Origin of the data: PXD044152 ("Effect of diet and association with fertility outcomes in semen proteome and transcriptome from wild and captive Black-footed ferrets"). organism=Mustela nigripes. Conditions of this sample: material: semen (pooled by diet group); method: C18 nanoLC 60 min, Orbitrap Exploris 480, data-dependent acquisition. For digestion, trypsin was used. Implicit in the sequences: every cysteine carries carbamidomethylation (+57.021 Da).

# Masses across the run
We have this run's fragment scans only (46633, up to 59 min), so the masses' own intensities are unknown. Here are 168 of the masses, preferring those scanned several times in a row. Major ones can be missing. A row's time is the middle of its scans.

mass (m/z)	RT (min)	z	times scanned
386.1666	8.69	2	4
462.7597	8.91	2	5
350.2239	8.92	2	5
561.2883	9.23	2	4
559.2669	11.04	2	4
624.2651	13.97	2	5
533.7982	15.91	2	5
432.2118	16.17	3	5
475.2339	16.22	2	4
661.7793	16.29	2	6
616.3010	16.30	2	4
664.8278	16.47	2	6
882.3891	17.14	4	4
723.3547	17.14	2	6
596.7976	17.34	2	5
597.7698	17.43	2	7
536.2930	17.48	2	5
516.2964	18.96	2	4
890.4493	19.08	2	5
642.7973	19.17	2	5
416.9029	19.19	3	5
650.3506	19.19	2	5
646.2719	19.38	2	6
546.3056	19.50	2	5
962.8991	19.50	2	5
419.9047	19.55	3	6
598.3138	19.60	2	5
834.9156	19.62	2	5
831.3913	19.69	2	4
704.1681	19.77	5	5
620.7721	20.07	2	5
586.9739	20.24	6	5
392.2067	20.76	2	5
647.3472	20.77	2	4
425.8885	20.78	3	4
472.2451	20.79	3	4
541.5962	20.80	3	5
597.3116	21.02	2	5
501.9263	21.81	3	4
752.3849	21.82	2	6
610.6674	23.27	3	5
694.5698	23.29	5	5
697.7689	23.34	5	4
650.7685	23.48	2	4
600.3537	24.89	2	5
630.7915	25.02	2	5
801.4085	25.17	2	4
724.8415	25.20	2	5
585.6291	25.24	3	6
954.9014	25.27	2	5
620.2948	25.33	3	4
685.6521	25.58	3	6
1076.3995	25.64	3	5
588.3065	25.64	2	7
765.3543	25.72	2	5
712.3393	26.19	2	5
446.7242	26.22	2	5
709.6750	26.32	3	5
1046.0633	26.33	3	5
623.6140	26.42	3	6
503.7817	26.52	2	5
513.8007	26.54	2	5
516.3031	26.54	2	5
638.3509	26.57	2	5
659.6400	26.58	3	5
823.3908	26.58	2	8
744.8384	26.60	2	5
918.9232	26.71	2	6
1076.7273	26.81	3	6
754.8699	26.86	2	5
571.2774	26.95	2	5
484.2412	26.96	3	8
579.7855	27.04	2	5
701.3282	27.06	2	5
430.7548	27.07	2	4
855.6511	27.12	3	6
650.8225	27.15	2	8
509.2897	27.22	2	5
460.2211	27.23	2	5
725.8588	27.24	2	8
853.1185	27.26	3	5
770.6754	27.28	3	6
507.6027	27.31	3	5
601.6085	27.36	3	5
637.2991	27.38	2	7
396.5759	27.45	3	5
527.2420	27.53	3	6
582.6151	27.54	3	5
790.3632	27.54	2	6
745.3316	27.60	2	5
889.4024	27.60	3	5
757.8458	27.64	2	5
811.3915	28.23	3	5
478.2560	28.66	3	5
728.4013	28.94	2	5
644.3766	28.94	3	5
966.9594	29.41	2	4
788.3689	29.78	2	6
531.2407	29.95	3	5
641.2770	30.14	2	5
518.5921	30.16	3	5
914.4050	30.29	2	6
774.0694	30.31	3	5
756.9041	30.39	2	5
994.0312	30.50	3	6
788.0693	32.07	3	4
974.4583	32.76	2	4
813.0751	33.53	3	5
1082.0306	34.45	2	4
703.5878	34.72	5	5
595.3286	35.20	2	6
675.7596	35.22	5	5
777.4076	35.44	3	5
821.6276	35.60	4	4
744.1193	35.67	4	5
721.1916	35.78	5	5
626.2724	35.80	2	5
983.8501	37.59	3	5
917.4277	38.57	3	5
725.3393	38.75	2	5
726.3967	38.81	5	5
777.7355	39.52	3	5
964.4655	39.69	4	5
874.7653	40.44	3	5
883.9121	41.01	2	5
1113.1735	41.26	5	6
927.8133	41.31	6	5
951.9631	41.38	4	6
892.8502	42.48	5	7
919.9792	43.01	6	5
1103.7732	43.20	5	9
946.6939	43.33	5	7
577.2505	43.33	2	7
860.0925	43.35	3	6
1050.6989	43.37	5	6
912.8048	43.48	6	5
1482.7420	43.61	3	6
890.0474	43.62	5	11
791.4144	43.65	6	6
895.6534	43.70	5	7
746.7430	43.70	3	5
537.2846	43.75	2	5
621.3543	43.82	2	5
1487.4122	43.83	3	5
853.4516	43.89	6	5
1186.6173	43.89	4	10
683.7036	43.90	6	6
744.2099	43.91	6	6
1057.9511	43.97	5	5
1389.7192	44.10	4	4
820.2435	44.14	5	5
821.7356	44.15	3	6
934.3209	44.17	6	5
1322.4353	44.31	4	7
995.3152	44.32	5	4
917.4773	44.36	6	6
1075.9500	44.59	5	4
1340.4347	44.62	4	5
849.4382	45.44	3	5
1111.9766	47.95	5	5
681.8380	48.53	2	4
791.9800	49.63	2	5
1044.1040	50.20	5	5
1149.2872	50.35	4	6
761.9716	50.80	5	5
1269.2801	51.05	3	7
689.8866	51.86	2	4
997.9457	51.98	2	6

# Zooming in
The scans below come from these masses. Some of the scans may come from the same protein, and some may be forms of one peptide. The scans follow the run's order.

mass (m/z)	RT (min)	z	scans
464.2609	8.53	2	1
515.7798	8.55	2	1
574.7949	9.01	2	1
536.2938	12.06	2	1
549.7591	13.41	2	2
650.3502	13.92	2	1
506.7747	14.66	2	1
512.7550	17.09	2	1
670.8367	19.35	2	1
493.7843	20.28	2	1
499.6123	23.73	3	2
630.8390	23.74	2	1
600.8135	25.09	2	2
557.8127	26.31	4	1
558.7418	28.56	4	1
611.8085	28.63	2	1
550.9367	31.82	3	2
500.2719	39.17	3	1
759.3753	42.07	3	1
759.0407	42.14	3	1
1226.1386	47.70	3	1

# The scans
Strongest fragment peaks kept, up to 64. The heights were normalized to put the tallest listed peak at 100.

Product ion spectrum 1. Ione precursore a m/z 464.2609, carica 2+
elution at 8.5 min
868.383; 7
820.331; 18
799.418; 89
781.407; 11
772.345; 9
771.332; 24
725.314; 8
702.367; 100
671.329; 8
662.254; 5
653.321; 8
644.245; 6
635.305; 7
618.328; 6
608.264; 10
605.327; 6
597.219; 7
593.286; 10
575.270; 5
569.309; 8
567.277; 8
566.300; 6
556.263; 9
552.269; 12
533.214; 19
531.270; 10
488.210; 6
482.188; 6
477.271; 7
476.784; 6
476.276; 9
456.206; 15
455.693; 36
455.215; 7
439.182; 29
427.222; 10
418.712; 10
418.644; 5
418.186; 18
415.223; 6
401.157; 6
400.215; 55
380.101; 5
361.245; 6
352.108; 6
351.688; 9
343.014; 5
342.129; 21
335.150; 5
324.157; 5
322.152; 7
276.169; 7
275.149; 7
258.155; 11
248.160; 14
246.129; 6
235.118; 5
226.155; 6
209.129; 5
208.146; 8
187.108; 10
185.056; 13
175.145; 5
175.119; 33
Interpreted peaks: 248.160 y2; 361.245 y3; 476.276 y4; 702.367 y6; 351.688 y6++; 799.418 y7; 400.215 y7++; 226.155 b2; 567.277 b5; 781.407 b7; 208.146 b2-H2O; 209.129 b2-NH3; 324.157 int PPE; 342.129 int PED; 439.182 int PPED; 455.215 int PEDI; 552.269 int PPEDI; 556.263 int PEDIT
Best match: KPPEDITK
Assignment confidence: 99%

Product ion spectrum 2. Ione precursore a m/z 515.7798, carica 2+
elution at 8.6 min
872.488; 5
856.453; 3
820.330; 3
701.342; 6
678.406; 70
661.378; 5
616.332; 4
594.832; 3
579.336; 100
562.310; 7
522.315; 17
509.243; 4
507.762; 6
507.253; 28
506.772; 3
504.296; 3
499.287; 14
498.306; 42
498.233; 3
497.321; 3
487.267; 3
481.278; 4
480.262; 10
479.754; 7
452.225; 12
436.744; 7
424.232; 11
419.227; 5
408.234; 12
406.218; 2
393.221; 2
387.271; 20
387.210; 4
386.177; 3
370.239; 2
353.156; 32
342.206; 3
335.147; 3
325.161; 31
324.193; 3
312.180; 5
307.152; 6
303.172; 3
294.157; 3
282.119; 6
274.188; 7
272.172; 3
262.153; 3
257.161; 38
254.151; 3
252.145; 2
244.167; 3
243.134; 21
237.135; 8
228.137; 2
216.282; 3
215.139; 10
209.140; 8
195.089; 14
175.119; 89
Interpreted peaks: 175.119 y1; 312.180 y2; 522.315 y4; 579.336 y5; 678.406 y6; 408.234 y7++; 872.488 y8; 436.744 y8++; 480.262 y9++; 353.156 b4; 452.225 b5; 509.243 b6; 856.453 b9; 562.310 y5-NH3; 661.378 y6-NH3; 335.147 b4-H2O; 325.161 a4; 424.232 a5; 506.772 precursor-H2O++; 195.089 int GH; 209.140 int HV-CO; 237.135 int HV; 254.151 int VGP; 282.119 int SGH; 294.157 int GHV
Best match: ASGHVGPLHR
Assignment confidence: 99%

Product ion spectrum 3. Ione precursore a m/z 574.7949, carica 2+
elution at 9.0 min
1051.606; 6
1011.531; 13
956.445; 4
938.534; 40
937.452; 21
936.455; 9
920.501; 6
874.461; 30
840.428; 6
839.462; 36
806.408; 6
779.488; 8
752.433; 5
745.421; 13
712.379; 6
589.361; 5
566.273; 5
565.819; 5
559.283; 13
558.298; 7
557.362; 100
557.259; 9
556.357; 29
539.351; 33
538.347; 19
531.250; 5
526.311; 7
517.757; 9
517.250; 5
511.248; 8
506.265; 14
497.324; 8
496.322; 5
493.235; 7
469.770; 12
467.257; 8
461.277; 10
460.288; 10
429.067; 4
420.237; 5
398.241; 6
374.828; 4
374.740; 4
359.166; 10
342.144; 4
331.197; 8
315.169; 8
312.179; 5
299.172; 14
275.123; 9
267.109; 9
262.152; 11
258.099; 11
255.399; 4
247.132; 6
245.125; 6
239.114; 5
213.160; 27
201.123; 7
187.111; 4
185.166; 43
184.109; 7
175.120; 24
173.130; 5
Interpreted peaks: 175.120 y1; 460.288 y4; 745.421 y7; 874.461 y8; 1011.531 y9; 506.265 y9++; 275.123 b2; 558.298 y5-NH3; 956.445 b9-H2O; 247.132 a2; 566.273 precursor-NH3++
Best match: HHEAVDSVVR
Assignment confidence: 99%

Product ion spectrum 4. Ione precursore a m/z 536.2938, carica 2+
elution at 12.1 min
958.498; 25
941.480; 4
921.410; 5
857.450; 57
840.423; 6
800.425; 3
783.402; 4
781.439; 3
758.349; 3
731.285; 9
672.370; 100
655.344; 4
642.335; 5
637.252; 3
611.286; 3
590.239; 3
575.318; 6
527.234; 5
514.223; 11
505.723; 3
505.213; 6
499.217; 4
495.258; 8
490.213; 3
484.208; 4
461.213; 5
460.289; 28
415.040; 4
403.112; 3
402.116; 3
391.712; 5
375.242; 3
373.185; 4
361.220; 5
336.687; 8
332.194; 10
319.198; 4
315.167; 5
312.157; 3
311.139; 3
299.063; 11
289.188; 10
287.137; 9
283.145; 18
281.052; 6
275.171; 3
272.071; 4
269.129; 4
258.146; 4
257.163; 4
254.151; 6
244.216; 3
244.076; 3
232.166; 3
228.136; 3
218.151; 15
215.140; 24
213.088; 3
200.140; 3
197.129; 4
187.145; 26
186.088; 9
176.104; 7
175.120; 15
Interpreted peaks: 175.120 y1; 361.220 y3; 460.289 y4; 575.318 y5; 672.370 y6; 336.687 y6++; 800.425 y7; 857.450 y8; 958.498 y9; 215.140 b2; 257.163 y2-NH3; 655.344 y6-NH3; 783.402 y7-NH3; 391.712 y7-H2O++; 840.423 y8-NH3; 941.480 y9-NH3; 197.129 b2-H2O; 254.151 b3-H2O; 187.145 a2; 186.088 int GQ; 213.088 int PD; 287.137 int TGQ; 312.157 int PDV
Best match: ITGQPDVSVR
Assignment confidence: 99%

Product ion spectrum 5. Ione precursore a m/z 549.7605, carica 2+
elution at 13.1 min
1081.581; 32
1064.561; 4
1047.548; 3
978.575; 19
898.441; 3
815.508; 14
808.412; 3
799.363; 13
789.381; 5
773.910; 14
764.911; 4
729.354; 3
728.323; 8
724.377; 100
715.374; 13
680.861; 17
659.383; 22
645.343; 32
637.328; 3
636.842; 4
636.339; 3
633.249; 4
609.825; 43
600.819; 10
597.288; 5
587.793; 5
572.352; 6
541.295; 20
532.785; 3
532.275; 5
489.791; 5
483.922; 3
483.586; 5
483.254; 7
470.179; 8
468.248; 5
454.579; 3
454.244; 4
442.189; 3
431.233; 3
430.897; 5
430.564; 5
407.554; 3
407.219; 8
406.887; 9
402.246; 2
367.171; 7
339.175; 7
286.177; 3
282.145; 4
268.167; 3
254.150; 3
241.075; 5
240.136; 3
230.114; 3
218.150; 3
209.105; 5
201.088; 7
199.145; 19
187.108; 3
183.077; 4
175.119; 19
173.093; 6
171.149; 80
Interpreted peaks: 218.150 y2; 468.248 y4; 597.288 y5; 728.323 y6; 799.363 y7; 898.441 y8; 201.088 b2; 183.077 b2-H2O; 282.145 b3-H2O; 173.093 a2
Best match: EAVAMESYAK
Assignment confidence: 90%

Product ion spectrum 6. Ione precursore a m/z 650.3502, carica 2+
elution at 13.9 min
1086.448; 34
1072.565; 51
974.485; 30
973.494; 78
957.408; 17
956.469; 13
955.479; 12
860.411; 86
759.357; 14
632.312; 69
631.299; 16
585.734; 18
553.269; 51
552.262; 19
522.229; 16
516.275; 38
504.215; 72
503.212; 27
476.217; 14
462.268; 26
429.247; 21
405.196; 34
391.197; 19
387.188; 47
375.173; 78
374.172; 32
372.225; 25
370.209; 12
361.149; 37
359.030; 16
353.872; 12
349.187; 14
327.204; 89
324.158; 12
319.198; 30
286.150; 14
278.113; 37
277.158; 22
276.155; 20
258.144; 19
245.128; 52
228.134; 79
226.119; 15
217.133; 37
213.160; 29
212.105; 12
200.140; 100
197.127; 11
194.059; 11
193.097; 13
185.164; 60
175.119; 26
Interpreted peaks: 372.225 y3; 429.247 y4; 516.275 y5; 631.299 y6; 759.357 y7; 860.411 y8; 973.494 y9; 1072.565 y10; 228.134 b2; 327.204 b3; 258.144 y2-NH3; 955.479 y9-H2O; 956.469 y9-NH3; 200.140 a2
Best match: NLVITQDSGPQK
Assignment confidence: 99%

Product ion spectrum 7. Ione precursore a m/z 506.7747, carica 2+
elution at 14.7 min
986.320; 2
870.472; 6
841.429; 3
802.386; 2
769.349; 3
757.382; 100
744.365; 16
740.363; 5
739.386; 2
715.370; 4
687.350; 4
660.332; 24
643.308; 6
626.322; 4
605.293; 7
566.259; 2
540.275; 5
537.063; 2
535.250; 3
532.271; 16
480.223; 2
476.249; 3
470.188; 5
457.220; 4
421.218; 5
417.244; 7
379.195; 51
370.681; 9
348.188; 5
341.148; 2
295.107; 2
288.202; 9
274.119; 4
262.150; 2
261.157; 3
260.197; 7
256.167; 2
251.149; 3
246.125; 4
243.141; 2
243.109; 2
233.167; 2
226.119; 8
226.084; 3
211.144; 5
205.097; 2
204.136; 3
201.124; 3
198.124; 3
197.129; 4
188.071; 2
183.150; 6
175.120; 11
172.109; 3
Interpreted peaks: 175.120 y1; 288.202 y2; 417.244 y3; 532.271 y4; 660.332 y5; 757.382 y6; 379.195 y6++; 870.472 y7; 256.167 b3; 643.308 y5-NH3; 740.363 y6-NH3; 370.681 y6-NH3++; 183.150 int LP-CO; 198.124 int PQ-CO; 211.144 int LP; 226.119 int PQ; 341.148 int PQD; 470.188 int PQDE
Best match: AALPQDELR
Assignment confidence: 99%

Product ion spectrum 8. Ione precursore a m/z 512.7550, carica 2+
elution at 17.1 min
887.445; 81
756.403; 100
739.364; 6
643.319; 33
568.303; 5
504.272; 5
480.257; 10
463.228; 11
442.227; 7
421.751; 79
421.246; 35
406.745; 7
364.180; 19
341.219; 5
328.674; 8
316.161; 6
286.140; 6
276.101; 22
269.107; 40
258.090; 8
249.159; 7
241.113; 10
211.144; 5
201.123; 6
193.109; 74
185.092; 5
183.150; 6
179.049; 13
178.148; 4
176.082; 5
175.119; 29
Interpreted peaks: 175.119 y1; 480.257 y4; 643.319 y5; 756.403 y6; 887.445 y7; 269.107 b2; 316.161 y3-NH3; 463.228 y4-NH3; 364.180 b3-H2O; 241.113 a2
Best match: HMLYFGTR
Assignment confidence: 99%

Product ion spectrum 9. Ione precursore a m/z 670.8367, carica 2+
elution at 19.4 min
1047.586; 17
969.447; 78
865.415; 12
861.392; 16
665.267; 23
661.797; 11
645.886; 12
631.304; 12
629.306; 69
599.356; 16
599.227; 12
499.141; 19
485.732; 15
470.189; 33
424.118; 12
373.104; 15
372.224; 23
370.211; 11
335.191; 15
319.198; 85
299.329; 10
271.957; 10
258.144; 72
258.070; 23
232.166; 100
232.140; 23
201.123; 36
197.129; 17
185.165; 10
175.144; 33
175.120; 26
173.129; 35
Interpreted peaks: 372.224 y3; 629.306 y5; 969.447 y8; 201.123 b2; 258.144 b3; 173.129 a2
Best match: SLGLPQDPCPQK with an M+1 precursor
Assignment confidence: 80%

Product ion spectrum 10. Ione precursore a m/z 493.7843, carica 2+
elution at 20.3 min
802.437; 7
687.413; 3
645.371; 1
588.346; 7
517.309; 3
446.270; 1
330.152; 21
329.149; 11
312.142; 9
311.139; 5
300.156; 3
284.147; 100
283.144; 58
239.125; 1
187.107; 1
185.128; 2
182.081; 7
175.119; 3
Interpreted peaks: 175.119 y1; 446.270 y4; 517.309 y5; 588.346 y6; 687.413 y7; 802.437 y8; 185.128 b2; 300.156 b3
Best match: ALDVAAGITR
Assignment confidence: 90%

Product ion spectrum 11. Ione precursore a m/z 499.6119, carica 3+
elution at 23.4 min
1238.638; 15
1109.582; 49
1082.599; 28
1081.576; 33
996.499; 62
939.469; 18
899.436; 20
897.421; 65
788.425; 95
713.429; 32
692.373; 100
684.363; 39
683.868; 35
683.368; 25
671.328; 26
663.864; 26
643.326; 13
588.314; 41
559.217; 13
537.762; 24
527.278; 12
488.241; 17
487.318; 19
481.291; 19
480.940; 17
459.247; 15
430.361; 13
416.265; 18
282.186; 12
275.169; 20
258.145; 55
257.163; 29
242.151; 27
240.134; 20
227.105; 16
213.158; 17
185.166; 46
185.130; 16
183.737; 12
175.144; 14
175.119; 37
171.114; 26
Interpreted peaks: 275.169 y2; 487.318 y4; 713.429 y6; 663.864 y11++; 692.373 y12++; 171.114 b2; 258.145 b3; 1109.582 b10; 257.163 y2-H2O; 683.368 y12-H2O++; 683.868 y12-NH3++; 240.134 b3-H2O; 1081.576 a10; 684.363 y12-NH3++ isotope
Best match: LGSSRPWPEVLQK
Assignment confidence: 90%

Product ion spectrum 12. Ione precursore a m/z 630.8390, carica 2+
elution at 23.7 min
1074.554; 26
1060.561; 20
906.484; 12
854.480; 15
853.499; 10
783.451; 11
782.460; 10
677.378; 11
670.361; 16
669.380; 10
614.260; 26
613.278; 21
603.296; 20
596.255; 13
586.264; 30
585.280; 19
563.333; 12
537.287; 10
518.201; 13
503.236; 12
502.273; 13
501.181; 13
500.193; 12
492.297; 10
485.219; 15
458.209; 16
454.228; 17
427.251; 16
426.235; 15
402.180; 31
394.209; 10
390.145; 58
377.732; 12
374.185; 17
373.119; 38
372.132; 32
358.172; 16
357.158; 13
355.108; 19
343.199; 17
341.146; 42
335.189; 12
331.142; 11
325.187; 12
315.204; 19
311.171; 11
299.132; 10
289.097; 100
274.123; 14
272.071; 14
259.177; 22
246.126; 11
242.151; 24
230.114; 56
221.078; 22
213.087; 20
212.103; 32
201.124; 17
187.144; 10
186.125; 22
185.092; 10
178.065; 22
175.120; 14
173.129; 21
Interpreted peaks: 175.120 y1; 492.297 y4; 563.333 y5; 677.378 y6; 906.484 y8; 502.273 y9++; 1060.561 y10; 201.124 b2; 173.129 a2
Best match: SLGPTQNAGIFR
Assignment confidence: 90%

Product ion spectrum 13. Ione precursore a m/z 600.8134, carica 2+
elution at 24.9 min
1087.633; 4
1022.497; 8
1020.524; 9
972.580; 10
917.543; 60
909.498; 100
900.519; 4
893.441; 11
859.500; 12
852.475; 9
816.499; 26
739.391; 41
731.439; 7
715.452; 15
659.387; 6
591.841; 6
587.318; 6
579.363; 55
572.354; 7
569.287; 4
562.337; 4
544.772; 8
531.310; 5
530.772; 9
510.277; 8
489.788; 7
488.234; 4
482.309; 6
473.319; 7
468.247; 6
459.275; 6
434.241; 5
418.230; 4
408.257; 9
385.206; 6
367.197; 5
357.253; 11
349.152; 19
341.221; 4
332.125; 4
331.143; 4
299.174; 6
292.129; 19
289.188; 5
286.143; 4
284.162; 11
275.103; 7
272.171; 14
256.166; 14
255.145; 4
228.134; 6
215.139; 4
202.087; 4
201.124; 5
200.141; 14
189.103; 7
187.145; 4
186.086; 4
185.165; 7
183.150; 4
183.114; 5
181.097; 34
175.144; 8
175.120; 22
Interpreted peaks: 175.120 y1; 272.171 y2; 482.309 y4; 579.363 y5; 739.391 y6; 852.475 y7; 909.498 y8; 292.129 b2; 349.152 b3; 255.145 y2-NH3; 562.337 y5-NH3; 418.230 y7-NH3++; 1020.524 y9-NH3; 275.103 b2-NH3; 331.143 b3-H2O; 332.125 b3-NH3; 186.086 int QG; 299.174 int QGL
Best match: YQGLCPPIPR
Assignment confidence: 99%
Likely also present: NLLQVDLTKR/2 at m/z 600.36, with 228.134 b2; 341.221 b3; 731.439 y6; 859.500 y7; 972.580 y8

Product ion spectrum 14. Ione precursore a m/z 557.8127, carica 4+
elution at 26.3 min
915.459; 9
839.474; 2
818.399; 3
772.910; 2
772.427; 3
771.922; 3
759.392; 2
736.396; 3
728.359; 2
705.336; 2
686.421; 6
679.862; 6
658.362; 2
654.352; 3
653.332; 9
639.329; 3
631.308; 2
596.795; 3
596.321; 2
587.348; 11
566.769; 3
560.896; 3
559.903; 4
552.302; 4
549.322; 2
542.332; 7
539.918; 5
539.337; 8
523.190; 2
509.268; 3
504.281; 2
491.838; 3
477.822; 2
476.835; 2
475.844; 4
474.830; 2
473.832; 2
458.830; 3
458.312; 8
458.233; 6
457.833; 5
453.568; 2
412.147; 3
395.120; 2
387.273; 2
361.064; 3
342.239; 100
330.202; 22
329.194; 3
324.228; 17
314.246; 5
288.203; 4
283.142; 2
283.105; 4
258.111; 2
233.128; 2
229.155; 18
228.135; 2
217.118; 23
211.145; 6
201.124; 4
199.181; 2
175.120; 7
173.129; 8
Interpreted peaks: 175.120 y1; 288.203 y2; 387.273 y3; 458.312 y4; 587.348 y5; 686.421 y6; 679.862 b11++; 453.568 b11+++; 736.396 b12++; 771.922 b13++; 199.181 a2; 772.427 b13++ isotope
Best match: LLTHHKDHFTQLAVEAVLR
Assignment confidence: 90%

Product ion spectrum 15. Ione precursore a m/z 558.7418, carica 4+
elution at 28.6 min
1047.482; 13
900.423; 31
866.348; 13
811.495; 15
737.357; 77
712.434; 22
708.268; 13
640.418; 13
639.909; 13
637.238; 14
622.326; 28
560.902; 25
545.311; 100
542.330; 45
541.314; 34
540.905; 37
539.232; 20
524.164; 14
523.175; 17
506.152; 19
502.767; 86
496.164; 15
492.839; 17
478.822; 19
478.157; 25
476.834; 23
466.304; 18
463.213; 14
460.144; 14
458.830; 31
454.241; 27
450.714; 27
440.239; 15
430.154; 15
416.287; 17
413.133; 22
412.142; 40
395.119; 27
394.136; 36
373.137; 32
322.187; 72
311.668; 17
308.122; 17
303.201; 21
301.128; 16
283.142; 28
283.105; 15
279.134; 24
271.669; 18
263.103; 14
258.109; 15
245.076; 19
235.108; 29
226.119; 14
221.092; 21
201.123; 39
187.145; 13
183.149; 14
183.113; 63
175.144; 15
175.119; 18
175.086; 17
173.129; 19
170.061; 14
Interpreted peaks: 175.119 y1; 322.187 y2; 622.326 y5; 311.668 y5++; 737.357 y6; 900.423 y7; 450.714 y7++; 1047.482 y8; 637.238 b5-H2O; 708.268 b6-H2O; 866.348 b8-H2O; 201.123 a2
Best match: EVECHASAWDFYN(deam)GKDFR
Assignment confidence: 90%

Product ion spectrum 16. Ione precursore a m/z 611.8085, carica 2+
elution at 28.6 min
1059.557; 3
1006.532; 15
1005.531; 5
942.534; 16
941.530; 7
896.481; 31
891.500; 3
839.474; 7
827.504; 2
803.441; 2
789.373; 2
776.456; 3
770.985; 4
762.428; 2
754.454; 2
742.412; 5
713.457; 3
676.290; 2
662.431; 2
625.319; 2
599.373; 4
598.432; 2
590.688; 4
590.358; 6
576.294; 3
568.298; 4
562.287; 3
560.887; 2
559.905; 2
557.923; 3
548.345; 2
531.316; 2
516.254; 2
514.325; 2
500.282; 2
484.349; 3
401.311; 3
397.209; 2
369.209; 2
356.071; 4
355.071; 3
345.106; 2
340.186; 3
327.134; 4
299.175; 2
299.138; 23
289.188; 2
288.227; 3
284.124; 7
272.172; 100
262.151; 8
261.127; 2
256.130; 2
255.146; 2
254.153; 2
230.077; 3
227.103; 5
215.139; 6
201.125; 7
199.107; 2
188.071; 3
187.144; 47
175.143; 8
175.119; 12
Interpreted peaks: 175.119 y1; 272.172 y2; 500.282 y4; 742.412 y6; 839.474 y7; 896.481 y8; 1059.557 y9; 327.134 b2; 255.146 y2-NH3; 299.138 a2; 199.107 int PE-CO; 227.103 int PE; 284.124 int GPE; 340.186 int PEL; 397.209 int GPEL; 568.298 int PELID
Best match: YYGPELIDPR
Assignment confidence: 99%

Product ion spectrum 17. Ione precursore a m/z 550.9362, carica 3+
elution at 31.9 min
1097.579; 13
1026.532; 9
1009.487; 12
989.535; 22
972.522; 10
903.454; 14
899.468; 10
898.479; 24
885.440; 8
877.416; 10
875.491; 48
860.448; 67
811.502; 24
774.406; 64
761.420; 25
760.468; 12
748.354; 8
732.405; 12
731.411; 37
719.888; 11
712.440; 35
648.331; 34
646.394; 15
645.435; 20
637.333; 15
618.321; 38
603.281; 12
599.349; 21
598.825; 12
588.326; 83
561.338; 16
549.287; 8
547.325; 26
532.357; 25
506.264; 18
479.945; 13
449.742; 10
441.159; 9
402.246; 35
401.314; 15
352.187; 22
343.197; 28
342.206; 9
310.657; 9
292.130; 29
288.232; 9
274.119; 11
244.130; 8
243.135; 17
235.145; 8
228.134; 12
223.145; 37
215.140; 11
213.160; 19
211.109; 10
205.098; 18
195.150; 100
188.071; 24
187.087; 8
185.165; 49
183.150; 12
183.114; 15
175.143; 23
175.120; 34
Interpreted peaks: 175.120 y1; 402.246 y3; 588.326 y4; 774.406 y5; 903.454 y6; 244.130 b2; 343.197 b3; 506.264 b4; 310.657 b5++; 748.354 b6; 877.416 b7; 885.440 y6-H2O; 603.281 b5-NH3
Best match: KDVYNQEWWNLR
Assignment confidence: 90%
Likely also present: LVLEVAQHLGESTVR/3 at m/z 550.98, with 213.160 b2; 648.331 y6; 761.420 y7; 898.479 y8; 1026.532 y9; 1097.579 y10

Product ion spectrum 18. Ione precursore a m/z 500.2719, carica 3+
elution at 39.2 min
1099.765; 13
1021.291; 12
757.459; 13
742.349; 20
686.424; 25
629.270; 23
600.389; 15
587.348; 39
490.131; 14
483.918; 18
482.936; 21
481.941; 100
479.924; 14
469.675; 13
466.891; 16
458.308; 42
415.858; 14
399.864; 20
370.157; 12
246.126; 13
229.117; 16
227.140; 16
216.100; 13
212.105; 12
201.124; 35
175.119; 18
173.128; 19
Relative to scan 14, the neutral mass is about 729.43 Da lighter. Shared peaks include scan 14's y1, y4, y5 and y6.
Interpreted peaks: 175.119 y1; 458.308 y4; 587.348 y5; 686.424 y6; 757.459 y7; 629.270 b5; 742.349 b6
Best match: DHFTQLAVEAVLR
Assignment confidence: 99%

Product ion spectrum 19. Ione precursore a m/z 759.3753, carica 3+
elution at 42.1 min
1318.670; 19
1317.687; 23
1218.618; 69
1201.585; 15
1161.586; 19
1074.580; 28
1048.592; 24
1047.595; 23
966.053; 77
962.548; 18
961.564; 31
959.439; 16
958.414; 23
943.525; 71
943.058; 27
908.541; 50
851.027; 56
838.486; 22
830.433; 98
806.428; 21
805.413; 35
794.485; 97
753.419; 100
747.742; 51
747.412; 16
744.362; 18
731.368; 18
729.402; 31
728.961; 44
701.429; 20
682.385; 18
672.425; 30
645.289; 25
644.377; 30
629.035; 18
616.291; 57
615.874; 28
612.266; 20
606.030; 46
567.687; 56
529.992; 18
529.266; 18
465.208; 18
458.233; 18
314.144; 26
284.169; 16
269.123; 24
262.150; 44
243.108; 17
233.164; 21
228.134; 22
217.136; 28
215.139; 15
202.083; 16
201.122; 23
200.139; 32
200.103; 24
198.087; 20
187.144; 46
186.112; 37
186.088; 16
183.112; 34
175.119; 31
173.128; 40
Interpreted peaks: 284.169 y2; 458.233 y4; 529.266 y5; 729.402 y7; 830.433 y8; 943.525 y9; 1074.580 y10; 1161.586 y11; 1218.618 y12; 1317.687 y13; 200.103 b3; 314.144 b4; 958.414 b10; 1201.585 y12-NH3; 465.208 b6-NH3; 612.266 b7-NH3; 228.134 int AVG; 243.108 int GAN; 645.289 int PAFEEA
Best match: AGANPAFEEAVGSMITLSASSHK with an M+1 precursor
Assignment confidence: 99%

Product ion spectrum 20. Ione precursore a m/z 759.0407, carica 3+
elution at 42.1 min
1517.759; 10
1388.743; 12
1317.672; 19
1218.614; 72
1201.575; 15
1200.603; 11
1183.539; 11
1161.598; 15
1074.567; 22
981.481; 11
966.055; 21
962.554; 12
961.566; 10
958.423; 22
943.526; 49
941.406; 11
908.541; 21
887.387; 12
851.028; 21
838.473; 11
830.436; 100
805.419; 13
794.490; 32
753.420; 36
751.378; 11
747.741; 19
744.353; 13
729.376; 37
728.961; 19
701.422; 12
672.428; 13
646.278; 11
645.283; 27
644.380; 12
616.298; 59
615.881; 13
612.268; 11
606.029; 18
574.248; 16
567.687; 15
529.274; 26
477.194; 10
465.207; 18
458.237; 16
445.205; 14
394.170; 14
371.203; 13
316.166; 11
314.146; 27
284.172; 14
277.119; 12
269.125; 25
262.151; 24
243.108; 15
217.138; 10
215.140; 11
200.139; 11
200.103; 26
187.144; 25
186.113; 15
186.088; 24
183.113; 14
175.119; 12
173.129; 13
Interpreted peaks: 284.172 y2; 371.203 y3; 458.237 y4; 529.274 y5; 616.298 y6; 729.376 y7; 830.436 y8; 943.526 y9; 1074.567 y10; 1161.598 y11; 1218.614 y12; 1317.672 y13; 1388.743 y14; 1517.759 y15; 981.481 y19++; 200.103 b3; 314.146 b4; 887.387 b9; 958.423 b10; 1200.603 y12-H2O; 1201.575 y12-NH3; 394.170 b5-NH3; 465.207 b6-NH3; 612.268 b7-NH3; 941.406 b10-NH3; 1183.539 b13-H2O; 186.088 int AN; 187.144 int IT-CO; 215.140 int IT; 243.108 int GAN; 277.119 int FE; 316.166 int PAF; 445.205 int PAFE; 477.194 int AFEE; 574.248 int PAFEE; 645.283 int PAFEEA
Best match: AGANPAFEEAVGSMITLSASSHK
Assignment confidence: 99%

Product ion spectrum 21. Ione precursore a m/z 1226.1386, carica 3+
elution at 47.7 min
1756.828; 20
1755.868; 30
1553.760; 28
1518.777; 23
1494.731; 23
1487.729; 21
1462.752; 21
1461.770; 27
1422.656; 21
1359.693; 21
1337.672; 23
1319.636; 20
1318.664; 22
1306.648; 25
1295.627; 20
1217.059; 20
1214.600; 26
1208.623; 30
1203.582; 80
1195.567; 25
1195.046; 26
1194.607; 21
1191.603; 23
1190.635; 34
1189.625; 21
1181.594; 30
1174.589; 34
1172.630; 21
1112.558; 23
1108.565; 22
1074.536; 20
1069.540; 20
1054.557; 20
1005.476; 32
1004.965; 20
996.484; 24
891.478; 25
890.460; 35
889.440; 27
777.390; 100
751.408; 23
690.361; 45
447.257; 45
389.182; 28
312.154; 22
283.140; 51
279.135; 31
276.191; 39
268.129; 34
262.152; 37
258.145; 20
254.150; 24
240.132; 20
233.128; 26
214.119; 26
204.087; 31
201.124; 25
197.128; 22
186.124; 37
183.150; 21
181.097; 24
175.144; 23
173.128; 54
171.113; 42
Interpreted peaks: none made
Best match: none found

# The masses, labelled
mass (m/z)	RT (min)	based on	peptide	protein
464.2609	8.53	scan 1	KPPEDITK	Angiotensin-converting enzyme (A0A8U0SU84)
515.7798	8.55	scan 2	ASGHVGPLHR	Angiotensin-converting enzyme (A0A8U0SU84)
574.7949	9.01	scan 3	HHEAVDSVVR	REEP6
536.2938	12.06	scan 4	ITGQPDVSVR	Angiotensin-converting enzyme (A0A8U0SU84)
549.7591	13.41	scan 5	EAVAMESYAK	CCT2
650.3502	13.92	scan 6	NLVITQDSGPQK	SPEM family member 3 (M3YEE9)
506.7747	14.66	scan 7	AALPQDELR	Angiotensin-converting enzyme (A0A8U0SU84)
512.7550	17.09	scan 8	HMLYFGTR	Angiotensin-converting enzyme (A0A8U0SU84)
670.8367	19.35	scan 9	SLGLPQDPCPQK with an M+1 precursor (uncertain)	SPEM family member 3 (M3YEE9), if the peptide is right
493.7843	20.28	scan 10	ALDVAAGITR	REEP6
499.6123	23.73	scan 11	LGSSRPWPEVLQK	Angiotensin-converting enzyme (A0A8U0SU84)
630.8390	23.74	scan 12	SLGPTQNAGIFR	SPEM family member 3 (M3YEE9)
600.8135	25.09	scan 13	YQGLCPPIPR	Angiotensin-converting enzyme (A0A8U0SU84)
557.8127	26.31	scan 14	LLTHHKDHFTQLAVEAVLR	CCT2
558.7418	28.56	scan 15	EVECHASAWDFYN(deam)GKDFR	Angiotensin-converting enzyme (A0A8U0SU84)
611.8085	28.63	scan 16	YYGPELIDPR	Angiotensin-converting enzyme (A0A8U0SU84)
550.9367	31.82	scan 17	KDVYNQEWWNLR	Angiotensin-converting enzyme (A0A8U0SU84)
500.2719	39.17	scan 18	DHFTQLAVEAVLR	CCT2
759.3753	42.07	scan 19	AGANPAFEEAVGSMITLSASSHK with an M+1 precursor	Angiotensin-converting enzyme (A0A8U0SU84)
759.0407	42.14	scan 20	AGANPAFEEAVGSMITLSASSHK	Angiotensin-converting enzyme (A0A8U0SU84)
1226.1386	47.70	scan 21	unassigned	-

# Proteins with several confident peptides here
- Scans 1, 2, 4, 7, 8, 11, 13, 15, 16, 17, 19 and 20: 11 peptides of Angiotensin-converting enzyme (LOC101676879, A0A8U0SU84, Mustela putorius). These scans cover residues 108-115, 142-150, 275-284, 313-320, 366-383, 420-442, 495-506, 509-518, 557-566 and 585-607 of its 772 residues.
- Scans 3 and 10: 2 peptides of Receptor expression-enhancing protein (REEP6, A0A8U0V8E3, Mustela putorius). These scans cover residues 173-182 and 188-197 of its 231 residues.
- Scans 5, 14 and 18: 3 peptides of T-complex protein 1 subunit beta (CCT2, M3Z1C6, Mustela putorius). These scans cover residues 171-189 and 432-441 of its 535 residues.
- Scans 6 and 12: 2 peptides of SPEM family member 3 (M3YEE9, Mustela putorius). These scans cover residues 385-408 of its 812 residues. Scan 9 may belong here too.